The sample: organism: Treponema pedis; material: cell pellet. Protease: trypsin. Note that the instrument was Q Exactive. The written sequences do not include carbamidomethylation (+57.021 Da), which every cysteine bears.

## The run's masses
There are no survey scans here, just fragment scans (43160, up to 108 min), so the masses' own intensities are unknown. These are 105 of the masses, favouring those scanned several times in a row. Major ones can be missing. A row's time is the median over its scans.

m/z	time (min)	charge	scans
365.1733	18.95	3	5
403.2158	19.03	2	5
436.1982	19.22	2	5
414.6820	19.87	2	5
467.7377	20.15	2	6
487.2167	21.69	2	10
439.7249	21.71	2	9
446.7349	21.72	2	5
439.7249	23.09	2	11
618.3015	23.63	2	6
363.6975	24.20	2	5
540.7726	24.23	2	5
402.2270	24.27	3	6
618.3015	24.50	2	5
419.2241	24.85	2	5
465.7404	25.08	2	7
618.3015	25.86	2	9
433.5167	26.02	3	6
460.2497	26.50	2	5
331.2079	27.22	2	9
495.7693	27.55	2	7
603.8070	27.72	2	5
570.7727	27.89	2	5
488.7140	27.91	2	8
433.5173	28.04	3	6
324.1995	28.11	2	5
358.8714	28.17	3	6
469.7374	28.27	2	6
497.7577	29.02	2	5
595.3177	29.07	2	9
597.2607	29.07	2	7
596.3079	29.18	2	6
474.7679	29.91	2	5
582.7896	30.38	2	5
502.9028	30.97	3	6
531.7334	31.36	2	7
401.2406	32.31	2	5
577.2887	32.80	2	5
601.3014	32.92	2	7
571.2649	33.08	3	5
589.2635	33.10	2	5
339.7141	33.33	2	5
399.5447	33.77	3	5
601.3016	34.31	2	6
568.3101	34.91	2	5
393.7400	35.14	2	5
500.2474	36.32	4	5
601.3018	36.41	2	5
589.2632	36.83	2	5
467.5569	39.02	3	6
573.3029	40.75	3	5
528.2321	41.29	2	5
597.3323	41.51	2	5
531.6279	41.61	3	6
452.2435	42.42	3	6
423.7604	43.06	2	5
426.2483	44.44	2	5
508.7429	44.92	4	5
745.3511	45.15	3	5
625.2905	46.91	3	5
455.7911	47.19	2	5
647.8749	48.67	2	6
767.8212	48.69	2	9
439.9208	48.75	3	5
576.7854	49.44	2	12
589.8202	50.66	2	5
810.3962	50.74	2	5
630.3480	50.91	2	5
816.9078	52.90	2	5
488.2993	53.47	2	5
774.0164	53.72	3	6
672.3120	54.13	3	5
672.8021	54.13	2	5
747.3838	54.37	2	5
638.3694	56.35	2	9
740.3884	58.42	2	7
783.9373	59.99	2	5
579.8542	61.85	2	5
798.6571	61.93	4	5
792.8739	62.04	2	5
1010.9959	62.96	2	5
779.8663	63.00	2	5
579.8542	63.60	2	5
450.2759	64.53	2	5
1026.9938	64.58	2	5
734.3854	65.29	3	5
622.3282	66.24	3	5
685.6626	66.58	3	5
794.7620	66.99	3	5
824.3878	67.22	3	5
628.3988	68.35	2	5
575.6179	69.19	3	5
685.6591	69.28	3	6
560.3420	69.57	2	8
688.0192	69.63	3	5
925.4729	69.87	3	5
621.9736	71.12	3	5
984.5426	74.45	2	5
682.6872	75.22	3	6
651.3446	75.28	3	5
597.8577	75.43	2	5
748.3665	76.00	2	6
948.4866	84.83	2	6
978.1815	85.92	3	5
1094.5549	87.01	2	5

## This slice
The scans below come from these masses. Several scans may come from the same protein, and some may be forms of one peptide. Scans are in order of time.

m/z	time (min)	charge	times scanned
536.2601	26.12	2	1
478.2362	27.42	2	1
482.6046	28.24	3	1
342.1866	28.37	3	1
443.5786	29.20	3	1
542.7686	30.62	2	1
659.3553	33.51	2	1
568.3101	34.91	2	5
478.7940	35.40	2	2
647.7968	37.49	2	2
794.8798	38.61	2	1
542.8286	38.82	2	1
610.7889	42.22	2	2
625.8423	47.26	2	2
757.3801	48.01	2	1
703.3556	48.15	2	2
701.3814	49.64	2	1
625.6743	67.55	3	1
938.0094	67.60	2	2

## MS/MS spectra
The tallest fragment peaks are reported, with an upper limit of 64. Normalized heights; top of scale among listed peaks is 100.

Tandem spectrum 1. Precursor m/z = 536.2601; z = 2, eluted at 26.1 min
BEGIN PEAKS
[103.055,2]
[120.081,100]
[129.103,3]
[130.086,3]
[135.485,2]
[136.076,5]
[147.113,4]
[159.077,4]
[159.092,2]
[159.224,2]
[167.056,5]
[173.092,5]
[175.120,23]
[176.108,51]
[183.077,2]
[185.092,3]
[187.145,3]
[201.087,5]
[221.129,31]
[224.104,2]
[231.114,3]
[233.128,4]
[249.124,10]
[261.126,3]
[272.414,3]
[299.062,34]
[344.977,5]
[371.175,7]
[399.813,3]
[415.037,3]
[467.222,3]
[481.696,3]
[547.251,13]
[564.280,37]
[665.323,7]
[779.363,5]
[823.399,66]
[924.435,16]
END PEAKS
Proposed sequence: FTGTTPYER 99%
Source protein: Ser/Thr phosphatase family protein (FUT82_10335, A0A0B7GWH9, Treponema phagedenis)
Fragment matches: F immonium 120.081, Y immonium 136.076, internal-TG 159.077, y1 175.120, a2 221.129, b2-H2O 231.114, internal-PY-CO 233.128, b2 249.124, internal-PY 261.126, y3 467.222, y4-NH3 547.251, y4 564.280, y5 665.323, y7 823.399, y8 924.435

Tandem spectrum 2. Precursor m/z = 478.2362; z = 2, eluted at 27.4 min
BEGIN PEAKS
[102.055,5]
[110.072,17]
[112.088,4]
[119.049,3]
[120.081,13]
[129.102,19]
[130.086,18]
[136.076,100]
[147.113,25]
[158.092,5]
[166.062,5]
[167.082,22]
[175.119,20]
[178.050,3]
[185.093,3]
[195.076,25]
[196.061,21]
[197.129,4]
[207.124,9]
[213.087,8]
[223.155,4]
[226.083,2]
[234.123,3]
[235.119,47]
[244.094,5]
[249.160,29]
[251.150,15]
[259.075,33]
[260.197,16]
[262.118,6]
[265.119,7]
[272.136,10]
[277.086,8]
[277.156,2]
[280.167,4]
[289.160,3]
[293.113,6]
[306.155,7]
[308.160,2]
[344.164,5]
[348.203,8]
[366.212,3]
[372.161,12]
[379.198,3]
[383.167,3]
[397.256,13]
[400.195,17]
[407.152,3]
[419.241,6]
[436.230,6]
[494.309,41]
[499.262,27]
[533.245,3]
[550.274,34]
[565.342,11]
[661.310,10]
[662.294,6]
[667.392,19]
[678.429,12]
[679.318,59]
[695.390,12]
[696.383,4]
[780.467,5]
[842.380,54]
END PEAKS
Proposed sequence: IYENFNR 99%
Source protein: Soluble ligand binding domain-containingprotein (TPE_1069, S5ZTV9, Treponema pedis)
Fragment matches: E immonium 102.055, R-NH3 immonium 112.088, F immonium 120.081, Y immonium 136.076, y1-NH3 158.092, y1 175.119, a2 249.160, y2-NH3 272.136, b2 277.156, y2 289.160, y3 436.230, y4-NH3 533.245, y4 550.274, y5-H2O 661.310, y5-NH3 662.294, y5 679.318, y6 842.380
Another precursor seems to contribute: EM(+15.99)LAPHLK [z=2] - y1 147.113, y2 260.197, b2 277.086, y3 397.256, y4 494.309, y5 565.342, y6 678.429

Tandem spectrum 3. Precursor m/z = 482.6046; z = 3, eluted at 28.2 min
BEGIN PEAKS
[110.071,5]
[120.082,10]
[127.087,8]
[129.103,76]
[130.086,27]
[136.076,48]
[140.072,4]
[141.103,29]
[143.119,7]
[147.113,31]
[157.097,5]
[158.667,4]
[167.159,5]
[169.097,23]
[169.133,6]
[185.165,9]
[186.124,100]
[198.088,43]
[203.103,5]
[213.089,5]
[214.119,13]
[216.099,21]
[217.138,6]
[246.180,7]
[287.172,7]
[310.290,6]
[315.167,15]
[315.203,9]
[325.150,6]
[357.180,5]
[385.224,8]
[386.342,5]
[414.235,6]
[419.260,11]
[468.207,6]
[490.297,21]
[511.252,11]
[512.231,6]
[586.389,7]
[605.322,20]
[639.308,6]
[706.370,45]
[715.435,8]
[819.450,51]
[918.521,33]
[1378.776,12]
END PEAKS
Proposed sequence: NVGSAVVITDASGKK 99%
Source protein: Soluble ligand binding domain-containingprotein (TPE_1069, S5ZTV9, Treponema pedis)
Fragment matches: y1-H2O 129.103, y1-NH3 130.086, y1 147.113, internal-VG 157.097, a2 186.124, internal-GSA-H2O 198.088, b2 214.119, internal-GSA 216.099, internal-VGSA 315.167, y3-NH3 315.203, y4 419.260, y5 490.297, b6-NH3 511.252, y6 605.322, y7 706.370, y8 819.450, y9 918.521

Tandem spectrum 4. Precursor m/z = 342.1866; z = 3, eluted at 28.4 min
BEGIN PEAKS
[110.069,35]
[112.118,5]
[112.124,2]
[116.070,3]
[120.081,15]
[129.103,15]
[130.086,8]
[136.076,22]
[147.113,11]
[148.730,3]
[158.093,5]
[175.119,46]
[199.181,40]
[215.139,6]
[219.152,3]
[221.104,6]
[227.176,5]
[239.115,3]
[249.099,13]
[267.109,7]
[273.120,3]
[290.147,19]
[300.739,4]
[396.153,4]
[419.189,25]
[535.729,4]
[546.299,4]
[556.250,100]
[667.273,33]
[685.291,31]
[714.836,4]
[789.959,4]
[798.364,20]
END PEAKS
Proposed sequence: ILLEHEDR 99%
Source protein: Soluble ligand binding domain-containingprotein (TPE_1069, S5ZTV9, Treponema pedis)
Fragment matches: H immonium 110.069, y1-NH3 158.093, y1 175.119, a2 199.181, b2 227.176, internal-EH-CO 239.115, internal-EH-H2O 249.099, internal-EH 267.109, y2-NH3 273.120, y2 290.147, internal-EHE 396.153, y3 419.189, y4 556.250, y5 685.291

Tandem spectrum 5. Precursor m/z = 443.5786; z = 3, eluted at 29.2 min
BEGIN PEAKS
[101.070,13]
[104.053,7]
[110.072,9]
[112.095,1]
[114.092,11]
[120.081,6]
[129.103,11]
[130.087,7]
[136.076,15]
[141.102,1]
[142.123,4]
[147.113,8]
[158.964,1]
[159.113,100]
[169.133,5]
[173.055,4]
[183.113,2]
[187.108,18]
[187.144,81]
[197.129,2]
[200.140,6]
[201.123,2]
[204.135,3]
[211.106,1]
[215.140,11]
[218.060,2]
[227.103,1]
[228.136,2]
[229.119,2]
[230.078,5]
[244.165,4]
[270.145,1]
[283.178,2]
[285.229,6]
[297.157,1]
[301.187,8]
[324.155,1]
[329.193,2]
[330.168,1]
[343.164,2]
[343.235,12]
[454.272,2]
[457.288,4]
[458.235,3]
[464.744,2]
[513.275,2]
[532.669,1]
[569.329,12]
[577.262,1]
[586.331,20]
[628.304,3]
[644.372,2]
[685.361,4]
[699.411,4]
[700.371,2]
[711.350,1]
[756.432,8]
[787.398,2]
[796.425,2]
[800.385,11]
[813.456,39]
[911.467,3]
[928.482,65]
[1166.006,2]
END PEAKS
Proposed sequence: SVTIDGGIERPGK 99%
Source protein: Soluble ligand binding domain-containingprotein (TPE_1069, S5ZTV9, Treponema pedis)
Fragment matches: y1-H2O 129.103, y1-NH3 130.087, y1 147.113, a2 159.113, internal-DG 173.055, internal-VT-H2O 183.113, b2 187.108, internal-TI-CO 187.144, internal-TI-H2O 197.129, internal-VT 201.123, y2 204.135, internal-TI 215.140, internal-GGI 228.136, internal-ID 229.119, internal-DGG 230.078, b3-H2O 270.145, y3-H2O 283.178, y3 301.187, internal-TID 330.168, internal-IDGG 343.164, y4 457.288, y9^2+ 464.744, y5 586.331, y6 699.411, y7 756.432, y8-NH3 796.425, y8 813.456, y9-NH3 911.467, y9 928.482

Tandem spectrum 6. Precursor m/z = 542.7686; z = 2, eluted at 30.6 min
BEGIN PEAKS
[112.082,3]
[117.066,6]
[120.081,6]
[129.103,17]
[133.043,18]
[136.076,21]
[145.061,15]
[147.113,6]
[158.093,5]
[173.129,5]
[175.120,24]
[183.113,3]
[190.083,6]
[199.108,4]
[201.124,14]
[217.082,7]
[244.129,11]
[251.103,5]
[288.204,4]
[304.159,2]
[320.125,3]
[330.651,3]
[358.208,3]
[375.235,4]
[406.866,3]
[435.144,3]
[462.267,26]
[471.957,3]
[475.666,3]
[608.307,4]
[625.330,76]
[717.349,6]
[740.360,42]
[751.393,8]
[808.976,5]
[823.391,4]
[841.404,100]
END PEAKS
Proposed sequence: SGVTDYSSIR 99%
Source protein: Soluble ligand binding domain-containingprotein (TPE_1069, S5ZTV9, Treponema pedis)
Fragment matches: a2 117.066, Y immonium 136.076, b2 145.061, y1-NH3 158.093, internal-VT-CO 173.129, y1 175.120, internal-VT-H2O 183.113, internal-VT 201.124, internal-TD 217.082, b3 244.129, internal-YS 251.103, y2 288.204, y3-NH3 358.208, y3 375.235, y4 462.267, y5-NH3 608.307, y5 625.330, y6 740.360, y7-H2O 823.391, y7 841.404

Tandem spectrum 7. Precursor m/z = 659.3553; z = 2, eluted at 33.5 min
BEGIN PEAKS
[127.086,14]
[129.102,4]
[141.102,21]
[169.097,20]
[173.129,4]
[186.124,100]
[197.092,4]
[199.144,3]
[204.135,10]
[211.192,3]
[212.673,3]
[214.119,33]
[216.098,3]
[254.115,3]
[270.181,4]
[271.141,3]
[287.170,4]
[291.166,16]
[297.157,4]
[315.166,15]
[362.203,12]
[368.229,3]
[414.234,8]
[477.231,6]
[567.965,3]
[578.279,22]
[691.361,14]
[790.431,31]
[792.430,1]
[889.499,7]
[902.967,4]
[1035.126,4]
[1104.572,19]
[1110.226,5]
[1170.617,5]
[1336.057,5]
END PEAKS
Relative to scan 3, the neutral mass is about 128.10 Da lighter. The peaks in common include scan 3's b2. Shifted by that mass: that scan's y4 to 291.166 (y3 here), y5 to 362.203 (y4 here), y6 to 477.231 (y5 here), y7 to 578.279 (y6 here), y8 to 691.361 (y7 here).
Proposed sequence: NVGSAVVITDASGK 99%
Source protein: Soluble ligand binding domain-containingprotein (TPE_1069, S5ZTV9, Treponema pedis)
Fragment matches: y1-H2O 129.102, a2 186.124, b2-NH3 197.092, internal-VV 199.144, y2 204.135, b2 214.119, internal-GSA 216.098, b3-NH3 254.115, internal-AVV 270.181, b3 271.141, y3 291.166, internal-VGSA 315.166, y4 362.203, y5 477.231, y6 578.279, y7 691.361, y8 790.431, y9 889.499

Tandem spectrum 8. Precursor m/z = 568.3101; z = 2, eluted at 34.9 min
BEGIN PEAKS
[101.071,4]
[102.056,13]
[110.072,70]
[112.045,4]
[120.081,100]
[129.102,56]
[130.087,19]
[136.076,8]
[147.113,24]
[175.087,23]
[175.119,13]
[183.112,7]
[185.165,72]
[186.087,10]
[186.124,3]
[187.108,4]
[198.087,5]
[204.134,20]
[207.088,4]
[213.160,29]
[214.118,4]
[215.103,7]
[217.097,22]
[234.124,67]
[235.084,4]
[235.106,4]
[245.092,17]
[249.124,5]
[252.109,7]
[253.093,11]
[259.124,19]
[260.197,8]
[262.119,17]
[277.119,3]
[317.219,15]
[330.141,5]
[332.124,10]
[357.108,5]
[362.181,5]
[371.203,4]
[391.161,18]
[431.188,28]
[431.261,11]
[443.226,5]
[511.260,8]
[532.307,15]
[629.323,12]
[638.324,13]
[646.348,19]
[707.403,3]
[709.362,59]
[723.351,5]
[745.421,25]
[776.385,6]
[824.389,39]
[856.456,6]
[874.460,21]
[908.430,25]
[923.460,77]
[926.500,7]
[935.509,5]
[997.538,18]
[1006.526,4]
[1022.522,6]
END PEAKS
Proposed sequence: IVVDASYNVR 99%
Source protein: Soluble ligand binding domain-containingprotein (TPE_1069, S5ZTV9, Treponema pedis)
Fragment matches: Y immonium 136.076, y1 175.119, a2 185.165, b2 213.160, y3-NH3 371.203, y5 638.324, y6 709.362, y7 824.389, y8 923.460, y9 1022.522
Another precursor seems to contribute: NFEVNTNLGK [z=2] - y1 147.113, y2 204.134, b2 262.119, y3 317.219, b3 391.161, y4 431.261, y5 532.307, y6 646.348, y7 745.421, y8 874.460

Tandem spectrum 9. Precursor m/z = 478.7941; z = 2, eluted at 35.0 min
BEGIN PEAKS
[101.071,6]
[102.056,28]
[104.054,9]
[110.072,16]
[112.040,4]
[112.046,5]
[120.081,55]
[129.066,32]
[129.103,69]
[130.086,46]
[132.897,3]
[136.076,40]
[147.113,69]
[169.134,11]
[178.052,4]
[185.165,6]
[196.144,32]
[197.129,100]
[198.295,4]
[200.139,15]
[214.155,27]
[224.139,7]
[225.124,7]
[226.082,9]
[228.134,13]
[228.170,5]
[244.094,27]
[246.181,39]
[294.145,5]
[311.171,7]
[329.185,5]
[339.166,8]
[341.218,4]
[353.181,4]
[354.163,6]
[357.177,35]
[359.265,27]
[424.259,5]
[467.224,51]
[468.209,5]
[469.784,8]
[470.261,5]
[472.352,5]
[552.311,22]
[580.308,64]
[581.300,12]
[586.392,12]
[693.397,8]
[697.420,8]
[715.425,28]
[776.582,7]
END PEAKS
Proposed sequence: QIENIIVK 99%
Source protein: Soluble ligand binding domain-containingprotein (TPE_1069, S5ZTV9, Treponema pedis)
Fragment matches: a1 101.071, E immonium 102.056, y1-H2O 129.103, y1-NH3 130.086, y1 147.113, internal-NI-CO 200.139, a2 214.155, b2-H2O 224.139, b2-NH3 225.124, internal-EN-H2O 226.082, internal-NI 228.134, y2-H2O 228.170, internal-EN 244.094, y2 246.181, internal-IEN-H2O 339.166, internal-NII 341.218, b3-H2O 353.181, b3-NH3 354.163, internal-IEN 357.177, y3 359.265, b4-H2O 467.224, b4-NH3 468.209, precursor-H2O^2+ 469.784, internal-IENI 470.261, y4 472.352, b5-H2O 580.308, y5 586.392, b6-H2O 693.397, y6-H2O 697.420

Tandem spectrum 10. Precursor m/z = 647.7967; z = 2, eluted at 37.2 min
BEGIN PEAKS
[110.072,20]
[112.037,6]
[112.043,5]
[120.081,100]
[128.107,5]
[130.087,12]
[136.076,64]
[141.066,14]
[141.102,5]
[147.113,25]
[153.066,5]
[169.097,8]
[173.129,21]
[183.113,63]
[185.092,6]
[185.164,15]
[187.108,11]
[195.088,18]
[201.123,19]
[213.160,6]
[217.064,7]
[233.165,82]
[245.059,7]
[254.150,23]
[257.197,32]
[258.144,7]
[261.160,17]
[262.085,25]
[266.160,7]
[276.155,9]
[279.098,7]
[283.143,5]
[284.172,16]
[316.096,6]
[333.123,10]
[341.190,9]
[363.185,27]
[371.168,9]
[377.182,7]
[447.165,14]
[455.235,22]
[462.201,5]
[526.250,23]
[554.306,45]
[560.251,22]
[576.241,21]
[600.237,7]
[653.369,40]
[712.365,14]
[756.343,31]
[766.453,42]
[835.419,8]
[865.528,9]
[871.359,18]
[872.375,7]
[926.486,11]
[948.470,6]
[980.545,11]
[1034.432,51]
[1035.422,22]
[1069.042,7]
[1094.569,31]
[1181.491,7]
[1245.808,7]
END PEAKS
Proposed sequence: IFYDTEYSEK 99%
Source protein: Soluble ligand binding domain-containingprotein (TPE_1069, S5ZTV9, Treponema pedis)
Fragment matches: F immonium 120.081, y1-NH3 130.087, Y immonium 136.076, y1 147.113, a2 233.165, y2-H2O 258.144, b2 261.160, y2 276.155, y3 363.185, y4 526.250, y6 756.343, y8 1034.432, y9 1181.491
Another precursor seems to contribute: M(+15.99)NANIGTDGADVLVVNGHK [z=3] - b2 262.085, y2 284.172, b3 333.123, y3 341.190, b4 447.165, y4 455.235, y5 554.306, b5 560.251, y6 653.369, y7 766.453, y8 865.528

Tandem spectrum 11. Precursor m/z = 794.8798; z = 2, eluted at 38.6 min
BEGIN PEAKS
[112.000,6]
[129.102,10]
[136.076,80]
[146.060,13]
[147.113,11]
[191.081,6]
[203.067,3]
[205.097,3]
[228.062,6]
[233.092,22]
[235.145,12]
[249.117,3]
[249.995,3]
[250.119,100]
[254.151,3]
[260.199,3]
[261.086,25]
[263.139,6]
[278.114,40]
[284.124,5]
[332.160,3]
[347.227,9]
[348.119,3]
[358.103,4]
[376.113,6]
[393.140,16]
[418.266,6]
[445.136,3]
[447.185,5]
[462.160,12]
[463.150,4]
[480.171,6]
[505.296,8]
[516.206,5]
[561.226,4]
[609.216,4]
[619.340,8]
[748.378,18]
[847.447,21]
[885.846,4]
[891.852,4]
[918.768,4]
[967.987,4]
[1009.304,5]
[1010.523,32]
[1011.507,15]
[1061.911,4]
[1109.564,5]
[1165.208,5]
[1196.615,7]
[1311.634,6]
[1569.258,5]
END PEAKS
Proposed sequence: NYDSVYVENSASLK 99%
Source protein: Soluble ligand binding domain-containingprotein (TPE_1069, S5ZTV9, Treponema pedis)
Fragment matches: y1-H2O 129.102, Y immonium 136.076, y1 147.113, internal-DS 203.067, internal-VY-CO 235.145, a2 250.119, y2 260.199, b2-NH3 261.086, internal-VY 263.139, b2 278.114, y3 347.227, b3-NH3 376.113, b3 393.140, y4 418.266, b4-H2O 462.160, b4-NH3 463.150, b4 480.171, y5 505.296, b5-H2O 561.226, y6 619.340, y7 748.378, y8 847.447, y9 1010.523, y10 1109.564, y11 1196.615, y12 1311.634

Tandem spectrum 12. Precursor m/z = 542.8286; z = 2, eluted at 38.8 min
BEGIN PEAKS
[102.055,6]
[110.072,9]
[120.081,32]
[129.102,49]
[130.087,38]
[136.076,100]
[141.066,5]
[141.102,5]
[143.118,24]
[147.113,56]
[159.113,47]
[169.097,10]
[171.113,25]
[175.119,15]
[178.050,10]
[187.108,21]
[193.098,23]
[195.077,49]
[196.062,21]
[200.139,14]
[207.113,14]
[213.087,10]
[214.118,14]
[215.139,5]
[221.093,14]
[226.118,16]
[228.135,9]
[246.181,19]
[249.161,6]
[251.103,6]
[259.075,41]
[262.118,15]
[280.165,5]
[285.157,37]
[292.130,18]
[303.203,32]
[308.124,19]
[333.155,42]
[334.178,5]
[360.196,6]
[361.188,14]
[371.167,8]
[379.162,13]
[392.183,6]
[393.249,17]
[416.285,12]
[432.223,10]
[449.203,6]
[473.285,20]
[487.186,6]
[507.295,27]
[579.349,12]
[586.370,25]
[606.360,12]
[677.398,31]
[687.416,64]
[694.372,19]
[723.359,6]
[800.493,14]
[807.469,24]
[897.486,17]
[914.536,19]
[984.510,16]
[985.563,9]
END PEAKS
Proposed sequence: VANLTIINAR 99%
Source protein: Soluble ligand binding domain-containingprotein (TPE_1069, S5ZTV9, Treponema pedis)
Fragment matches: a2 143.118, b2 171.113, y1 175.119, b3 285.157, y3 360.196, y4 473.285, y5 586.370, y6 687.416, y7 800.493, y8 914.536, y9 985.563
Another precursor seems to contribute: VSGYAVNFVK [z=2] - y1 147.113, b2 187.108, y2 246.181, y3 393.249, y4 507.295, y5 606.360, y6 677.398, y8 897.486, y9 984.510

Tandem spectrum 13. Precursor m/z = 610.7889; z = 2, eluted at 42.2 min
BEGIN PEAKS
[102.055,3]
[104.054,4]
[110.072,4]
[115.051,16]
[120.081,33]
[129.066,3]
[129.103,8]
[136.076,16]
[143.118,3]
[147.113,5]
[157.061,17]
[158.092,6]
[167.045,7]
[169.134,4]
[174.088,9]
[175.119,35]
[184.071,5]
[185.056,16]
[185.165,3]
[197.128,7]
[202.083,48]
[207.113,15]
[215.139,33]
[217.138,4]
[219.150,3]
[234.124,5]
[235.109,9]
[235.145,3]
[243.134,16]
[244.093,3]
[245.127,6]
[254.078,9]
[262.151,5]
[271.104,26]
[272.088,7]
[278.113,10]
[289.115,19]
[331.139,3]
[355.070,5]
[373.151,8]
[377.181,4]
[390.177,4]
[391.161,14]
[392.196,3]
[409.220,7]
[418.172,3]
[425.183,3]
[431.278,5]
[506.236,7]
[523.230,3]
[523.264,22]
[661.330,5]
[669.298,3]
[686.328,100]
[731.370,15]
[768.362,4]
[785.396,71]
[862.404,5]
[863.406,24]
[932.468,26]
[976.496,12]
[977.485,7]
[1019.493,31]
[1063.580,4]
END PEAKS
Proposed sequence: SNSFVYNFSR 99%
Source protein: Soluble ligand binding domain-containingprotein (TPE_1069, S5ZTV9, Treponema pedis)
Fragment matches: F immonium 120.081, Y immonium 136.076, y1-NH3 158.092, a2 174.088, y1 175.119, b2-H2O 184.071, b2-NH3 185.056, b2 202.083, internal-SF-CO 207.113, internal-SF 235.109, y2-NH3 245.127, y2 262.151, b3-H2O 271.104, b3-NH3 272.088, internal-YN 278.113, b3 289.115, internal-VYN 377.181, y3-NH3 392.196, y3 409.220, b4-H2O 418.172, internal-YNF 425.183, y4-NH3 506.236, y4 523.264, y5-NH3 669.298, y5 686.328, y6-NH3 768.362, y6 785.396, y7 932.468, y8 1019.493

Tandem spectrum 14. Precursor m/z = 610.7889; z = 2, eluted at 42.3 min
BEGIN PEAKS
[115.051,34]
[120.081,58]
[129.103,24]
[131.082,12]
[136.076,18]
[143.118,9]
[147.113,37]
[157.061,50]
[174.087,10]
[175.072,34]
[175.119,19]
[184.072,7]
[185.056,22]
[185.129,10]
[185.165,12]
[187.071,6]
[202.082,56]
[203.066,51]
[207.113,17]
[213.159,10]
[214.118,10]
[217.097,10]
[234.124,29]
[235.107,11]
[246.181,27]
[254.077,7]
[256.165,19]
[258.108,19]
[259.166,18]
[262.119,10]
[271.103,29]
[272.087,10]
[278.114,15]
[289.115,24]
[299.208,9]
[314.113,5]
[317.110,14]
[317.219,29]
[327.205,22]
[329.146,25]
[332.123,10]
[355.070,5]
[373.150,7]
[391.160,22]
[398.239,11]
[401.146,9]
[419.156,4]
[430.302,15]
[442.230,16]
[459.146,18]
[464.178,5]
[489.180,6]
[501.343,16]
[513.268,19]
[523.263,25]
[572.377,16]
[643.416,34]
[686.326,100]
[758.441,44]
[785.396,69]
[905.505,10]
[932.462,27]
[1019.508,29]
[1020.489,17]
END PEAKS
The same precursor as scan 13 and at about the same time. Shared peaks include that scan's b2, b3, y1, y4, y5, y6 and y7.
Proposed sequence: SNSFVYNFSR 99%
Source protein: Soluble ligand binding domain-containingprotein (TPE_1069, S5ZTV9, Treponema pedis)
Fragment matches: F immonium 120.081, Y immonium 136.076, a2 174.087, y1 175.119, b2-H2O 184.072, b2-NH3 185.056, b2 202.082, b3-H2O 271.103, b3-NH3 272.087, b3 289.115, b4-NH3 419.156, y4 523.263, y5 686.326, y6 785.396, y7 932.462
Another precursor seems to contribute: SDNFDAAALAVK [z=2] - y1 147.113, b2 203.066, y2 246.181, b3 317.110, y3 317.219, y4 430.302, b4 464.178, y5 501.343, y6 572.377, y7 643.416, y8 758.441, y9 905.505

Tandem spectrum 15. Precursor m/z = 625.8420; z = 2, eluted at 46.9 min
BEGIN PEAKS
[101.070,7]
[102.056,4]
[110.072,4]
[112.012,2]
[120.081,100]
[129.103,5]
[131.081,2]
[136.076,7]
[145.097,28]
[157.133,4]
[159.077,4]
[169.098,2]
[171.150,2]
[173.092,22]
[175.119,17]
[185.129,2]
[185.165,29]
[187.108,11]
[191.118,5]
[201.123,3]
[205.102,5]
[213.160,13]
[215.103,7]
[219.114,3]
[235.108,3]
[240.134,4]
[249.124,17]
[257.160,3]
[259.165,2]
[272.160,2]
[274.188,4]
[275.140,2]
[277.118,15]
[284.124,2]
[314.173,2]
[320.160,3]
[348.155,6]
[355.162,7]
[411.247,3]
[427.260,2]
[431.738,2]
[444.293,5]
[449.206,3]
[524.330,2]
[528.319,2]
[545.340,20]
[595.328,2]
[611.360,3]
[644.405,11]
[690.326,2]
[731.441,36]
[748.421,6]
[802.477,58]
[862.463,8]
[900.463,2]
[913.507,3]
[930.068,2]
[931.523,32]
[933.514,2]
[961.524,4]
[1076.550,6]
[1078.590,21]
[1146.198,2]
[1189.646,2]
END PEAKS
Proposed sequence: TAFEASVTGLVR 99%
Source protein: Soluble ligand binding domain-containingprotein (TPE_1069, S5ZTV9, Treponema pedis)
Fragment matches: E immonium 102.056, F immonium 120.081, internal-AS-CO 131.081, a2 145.097, internal-AS 159.077, internal-SV-H2O 169.098, b2 173.092, y1 175.119, internal-SV 187.108, internal-AF-CO 191.118, internal-VT 201.123, internal-AF 219.114, internal-FE-CO 249.124, y2-NH3 257.160, internal-TGL 272.160, y2 274.188, internal-FE 277.118, b3 320.160, internal-AFE 348.155, y4-NH3 427.260, y4 444.293, b4 449.206, y5-NH3 528.319, y5 545.340, y6 644.405, y7 731.441, y8 802.477, y9-H2O 913.507, y9 931.523, b11 1076.550, y10 1078.590
Another precursor seems to contribute: IVVDVSALDVNHSLHVR [z=3] - b2 213.160, y3 411.247, y4 524.330, y5 611.360, y6 748.421, y7 862.463, y10 1189.646

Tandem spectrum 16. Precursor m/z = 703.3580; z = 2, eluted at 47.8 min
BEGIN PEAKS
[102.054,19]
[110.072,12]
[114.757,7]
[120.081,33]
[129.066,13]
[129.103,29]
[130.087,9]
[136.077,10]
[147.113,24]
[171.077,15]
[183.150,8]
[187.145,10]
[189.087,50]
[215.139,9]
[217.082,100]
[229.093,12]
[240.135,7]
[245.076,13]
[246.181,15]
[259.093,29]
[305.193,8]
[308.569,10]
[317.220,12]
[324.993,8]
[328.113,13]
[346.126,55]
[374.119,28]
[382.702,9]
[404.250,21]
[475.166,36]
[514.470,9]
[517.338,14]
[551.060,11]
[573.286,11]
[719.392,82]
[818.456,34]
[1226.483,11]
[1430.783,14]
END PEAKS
Proposed sequence: TDEELVSDLSAVK 99%
Source protein: a variant or close relative of Ser/Thr phosphatase family protein (FUT82_10335, A0A0B7GWH9, Treponema phagedenis)
Fragment matches: E immonium 102.054, y1-H2O 129.103, y1-NH3 130.087, y1 147.113, a2 189.087, b2 217.082, internal-DE 245.076, y2 246.181, internal-EE 259.093, y3 317.220, b3-H2O 328.113, b3 346.126, internal-DEE 374.119, y4 404.250, b4 475.166, y5 517.338, y7 719.392, y8 818.456

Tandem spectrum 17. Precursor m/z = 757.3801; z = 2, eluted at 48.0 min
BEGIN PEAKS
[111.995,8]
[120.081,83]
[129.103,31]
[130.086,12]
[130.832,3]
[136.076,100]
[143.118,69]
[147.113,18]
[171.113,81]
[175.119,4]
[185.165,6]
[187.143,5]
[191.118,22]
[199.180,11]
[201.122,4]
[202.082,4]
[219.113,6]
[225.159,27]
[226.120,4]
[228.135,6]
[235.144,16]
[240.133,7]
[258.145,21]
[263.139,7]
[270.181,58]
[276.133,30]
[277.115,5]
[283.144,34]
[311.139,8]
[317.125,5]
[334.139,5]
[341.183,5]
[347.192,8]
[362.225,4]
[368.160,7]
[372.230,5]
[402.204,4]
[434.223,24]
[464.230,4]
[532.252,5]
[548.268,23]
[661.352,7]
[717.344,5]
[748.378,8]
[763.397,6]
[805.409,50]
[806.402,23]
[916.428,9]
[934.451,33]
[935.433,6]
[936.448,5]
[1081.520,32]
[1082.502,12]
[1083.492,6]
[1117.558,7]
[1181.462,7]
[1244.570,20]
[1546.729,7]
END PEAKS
Proposed sequence: GLVYFEGSLNSAEK 99%
Source protein: Soluble ligand binding domain-containingprotein (TPE_1069, S5ZTV9, Treponema pedis)
Fragment matches: F immonium 120.081, y1-H2O 129.103, y1-NH3 130.086, Y immonium 136.076, a2 143.118, y1 147.113, b2 171.113, internal-SL 201.122, internal-NS 202.082, internal-LN 228.135, internal-VY-CO 235.144, y2-H2O 258.145, internal-VY 263.139, b3 270.181, internal-YF-CO 283.144, internal-YF 311.139, internal-FEG 334.139, y3 347.192, y4 434.223, y10-H2O^2+ 532.252, y5 548.268, y6 661.352, y7 748.378, y8 805.409, y9-H2O 916.428, y9 934.451, y10 1081.520, y11 1244.570

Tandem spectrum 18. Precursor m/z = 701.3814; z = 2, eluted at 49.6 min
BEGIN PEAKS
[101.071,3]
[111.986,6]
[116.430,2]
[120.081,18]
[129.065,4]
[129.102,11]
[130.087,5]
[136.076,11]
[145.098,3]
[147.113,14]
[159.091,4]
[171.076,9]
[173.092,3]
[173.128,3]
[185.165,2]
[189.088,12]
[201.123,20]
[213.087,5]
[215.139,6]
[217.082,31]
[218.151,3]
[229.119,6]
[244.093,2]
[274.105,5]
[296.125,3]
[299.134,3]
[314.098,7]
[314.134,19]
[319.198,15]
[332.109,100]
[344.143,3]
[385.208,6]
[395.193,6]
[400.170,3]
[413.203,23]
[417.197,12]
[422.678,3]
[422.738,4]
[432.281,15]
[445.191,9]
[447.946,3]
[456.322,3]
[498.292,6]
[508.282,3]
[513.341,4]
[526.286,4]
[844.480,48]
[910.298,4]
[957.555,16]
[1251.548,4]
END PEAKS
Proposed sequence: TDDILPDTVITAK 99%
Source protein: Soluble ligand binding domain-containingprotein (TPE_1069, S5ZTV9, Treponema pedis)
Fragment matches: y1-H2O 129.102, y1-NH3 130.087, internal-TA-CO 145.098, y1 147.113, internal-TA 173.092, a2 189.088, y2-NH3 201.123, internal-PD 213.087, internal-IT 215.139, b2 217.082, y2 218.151, internal-DI 229.119, internal-PDT-H2O 296.125, b3-H2O 314.098, internal-PDT 314.134, y3 319.198, b3 332.109, internal-DDI 344.143, internal-PDTV 413.203, a4 417.197, y8^2+ 422.738, y4 432.281, b4 445.191, y5-H2O 513.341, internal-PDTVI 526.286, y8 844.480, y9 957.555

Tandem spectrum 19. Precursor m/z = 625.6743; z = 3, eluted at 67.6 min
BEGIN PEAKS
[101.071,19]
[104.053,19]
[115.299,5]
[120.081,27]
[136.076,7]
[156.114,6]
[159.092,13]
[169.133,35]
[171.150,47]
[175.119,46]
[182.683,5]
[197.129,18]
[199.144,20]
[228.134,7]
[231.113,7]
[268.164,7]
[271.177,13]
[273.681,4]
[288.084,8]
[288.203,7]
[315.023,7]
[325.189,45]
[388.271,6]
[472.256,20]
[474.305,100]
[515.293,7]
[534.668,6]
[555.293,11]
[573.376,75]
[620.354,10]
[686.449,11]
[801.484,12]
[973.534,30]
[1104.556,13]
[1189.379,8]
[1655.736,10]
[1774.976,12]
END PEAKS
Proposed sequence: VVPVQFTMGDDLVSVIR 99%
Source protein: Soluble ligand binding domain-containingprotein (TPE_1069, S5ZTV9, Treponema pedis)
Fragment matches: Q immonium 101.071, M immonium 104.053, F immonium 120.081, internal-VP-CO 169.133, a2 171.150, y1 175.119, internal-VP 197.129, b2 199.144, internal-VQ 228.134, y2-NH3 271.177, internal-GDD 288.084, y2 288.203, internal-PVQ 325.189, internal-PVQF 472.256, y4 474.305, y5 573.376, y7 801.484, y9 973.534

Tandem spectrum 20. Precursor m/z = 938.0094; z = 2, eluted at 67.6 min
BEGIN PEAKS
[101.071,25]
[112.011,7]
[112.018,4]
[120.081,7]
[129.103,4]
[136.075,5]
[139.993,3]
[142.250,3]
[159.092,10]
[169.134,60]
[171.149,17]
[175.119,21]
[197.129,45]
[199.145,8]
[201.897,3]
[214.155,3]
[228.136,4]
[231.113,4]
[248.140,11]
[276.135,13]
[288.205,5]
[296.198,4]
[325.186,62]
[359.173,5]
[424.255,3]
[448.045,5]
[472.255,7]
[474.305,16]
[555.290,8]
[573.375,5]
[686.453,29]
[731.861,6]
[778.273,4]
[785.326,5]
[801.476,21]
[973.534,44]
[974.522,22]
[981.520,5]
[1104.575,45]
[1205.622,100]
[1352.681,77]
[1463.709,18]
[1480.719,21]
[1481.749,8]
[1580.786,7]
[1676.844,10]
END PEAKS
The same neutral mass as scan 19, at another charge and at about the same time. Recurring here: scan 19's b2, y1, y2, y4, y5, y7 and y9.
Proposed sequence: VVPVQFTMGDDLVSVIR 99%
Source protein: Soluble ligand binding domain-containingprotein (TPE_1069, S5ZTV9, Treponema pedis)
Fragment matches: Q immonium 101.071, F immonium 120.081, internal-VP-CO 169.134, a2 171.149, y1 175.119, internal-VP 197.129, b2 199.145, internal-VQ 228.136, internal-QF-CO 248.140, internal-QF 276.135, y2 288.205, b3 296.198, internal-PVQ 325.186, internal-VPVQ 424.255, internal-PVQF 472.255, y4 474.305, y5 573.375, y6 686.453, y13-H2O^2+ 731.861, y7 801.476, y9 973.534, y10 1104.575, y11 1205.622, y12 1352.681, y13-NH3 1463.709, y15 1676.844

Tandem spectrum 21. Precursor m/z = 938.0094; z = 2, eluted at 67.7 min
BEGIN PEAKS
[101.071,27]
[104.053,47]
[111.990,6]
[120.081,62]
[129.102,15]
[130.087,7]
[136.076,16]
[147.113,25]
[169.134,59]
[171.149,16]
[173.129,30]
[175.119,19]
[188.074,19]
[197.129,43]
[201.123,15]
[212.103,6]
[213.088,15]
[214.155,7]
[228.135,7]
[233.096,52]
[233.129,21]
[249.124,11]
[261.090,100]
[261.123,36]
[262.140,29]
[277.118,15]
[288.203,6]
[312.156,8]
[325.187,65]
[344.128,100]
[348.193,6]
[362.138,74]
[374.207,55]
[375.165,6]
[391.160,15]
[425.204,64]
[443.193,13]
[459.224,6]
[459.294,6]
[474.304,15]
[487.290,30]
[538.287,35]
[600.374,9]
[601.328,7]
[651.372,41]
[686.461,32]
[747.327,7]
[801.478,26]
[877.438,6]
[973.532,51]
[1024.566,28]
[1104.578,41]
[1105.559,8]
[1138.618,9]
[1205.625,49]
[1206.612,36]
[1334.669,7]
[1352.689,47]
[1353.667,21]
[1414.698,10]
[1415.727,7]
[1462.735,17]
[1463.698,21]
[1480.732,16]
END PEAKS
The same precursor as scan 20 and at about the same time. Shared peaks include scan 20's y2, y4, y6, y7, y9, y10, y11 and y12.
Proposed sequence: VVPVQFTMGDDLVSVIR 99%
Source protein: Soluble ligand binding domain-containingprotein (TPE_1069, S5ZTV9, Treponema pedis)
Fragment matches: Q immonium 101.071, M immonium 104.053, F immonium 120.081, a2 171.149, y1 175.119, y2 288.203, internal-PVQ 325.187, y4 474.304, y6 686.461, y7 801.478, y9 973.532, y10 1104.578, y11 1205.625, y12-H2O 1334.669, y12 1352.689, y13-H2O 1462.735, y13-NH3 1463.698, y13 1480.732
Another precursor seems to contribute: METVFENPYILIYDK [z=2] - y1 147.113, b2 261.090, y2 262.140, b3 362.138, y3 425.204, y4 538.287, y5 651.372, y8 1024.566, y9 1138.618

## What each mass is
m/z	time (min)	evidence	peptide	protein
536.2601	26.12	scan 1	FTGTTPYER	Ser/Thr phosphatase family protein (A0A0B7GWH9)
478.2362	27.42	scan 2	IYENFNR	Soluble ligand binding domain-containingprotein (S5ZTV9)
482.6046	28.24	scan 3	NVGSAVVITDASGKK	Soluble ligand binding domain-containingprotein (S5ZTV9)
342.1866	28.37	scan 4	ILLEHEDR	Soluble ligand binding domain-containingprotein (S5ZTV9)
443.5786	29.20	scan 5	SVTIDGGIERPGK	Soluble ligand binding domain-containingprotein (S5ZTV9)
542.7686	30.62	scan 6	SGVTDYSSIR	Soluble ligand binding domain-containingprotein (S5ZTV9)
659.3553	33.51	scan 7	NVGSAVVITDASGK	Soluble ligand binding domain-containingprotein (S5ZTV9)
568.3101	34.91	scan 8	IVVDASYNVR	Soluble ligand binding domain-containingprotein (S5ZTV9)
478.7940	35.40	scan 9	QIENIIVK	Soluble ligand binding domain-containingprotein (S5ZTV9)
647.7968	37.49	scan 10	IFYDTEYSEK	Soluble ligand binding domain-containingprotein (S5ZTV9)
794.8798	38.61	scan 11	NYDSVYVENSASLK	Soluble ligand binding domain-containingprotein (S5ZTV9)
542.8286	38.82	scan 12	VANLTIINAR	Soluble ligand binding domain-containingprotein (S5ZTV9)
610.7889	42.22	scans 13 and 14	SNSFVYNFSR	Soluble ligand binding domain-containingprotein (S5ZTV9)
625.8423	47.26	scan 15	TAFEASVTGLVR	Soluble ligand binding domain-containingprotein (S5ZTV9)
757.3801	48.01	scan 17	GLVYFEGSLNSAEK	Soluble ligand binding domain-containingprotein (S5ZTV9)
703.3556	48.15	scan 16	TDEELVSDLSAVK	a variant or close relative of Ser/Thr phosphatase family protein (A0A0B7GWH9)
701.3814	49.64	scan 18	TDDILPDTVITAK	Soluble ligand binding domain-containingprotein (S5ZTV9)
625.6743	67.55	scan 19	VVPVQFTMGDDLVSVIR	Soluble ligand binding domain-containingprotein (S5ZTV9)
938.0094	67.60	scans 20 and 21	VVPVQFTMGDDLVSVIR	Soluble ligand binding domain-containingprotein (S5ZTV9)

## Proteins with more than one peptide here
- Scans 1 and 16: 2 peptides of Ser/Thr phosphatase family protein (FUT82_10335, A0A0B7GWH9, Treponema phagedenis) or of its close relatives.
- Scans 2, 3, 4, 5, 6, 7, 8, 9, 10, 11, 12, 13, 14, 15, 17, 18, 19, 20 and 21: 16 peptides of Soluble ligand binding domain-containingprotein (TPE_1069, S5ZTV9, Treponema pedis). These scans cover residues 69-88, 98-105, 132-143, 150-159, 204-216, 277-321, 345-369, 414-428 and 432-454 of its 479 residues.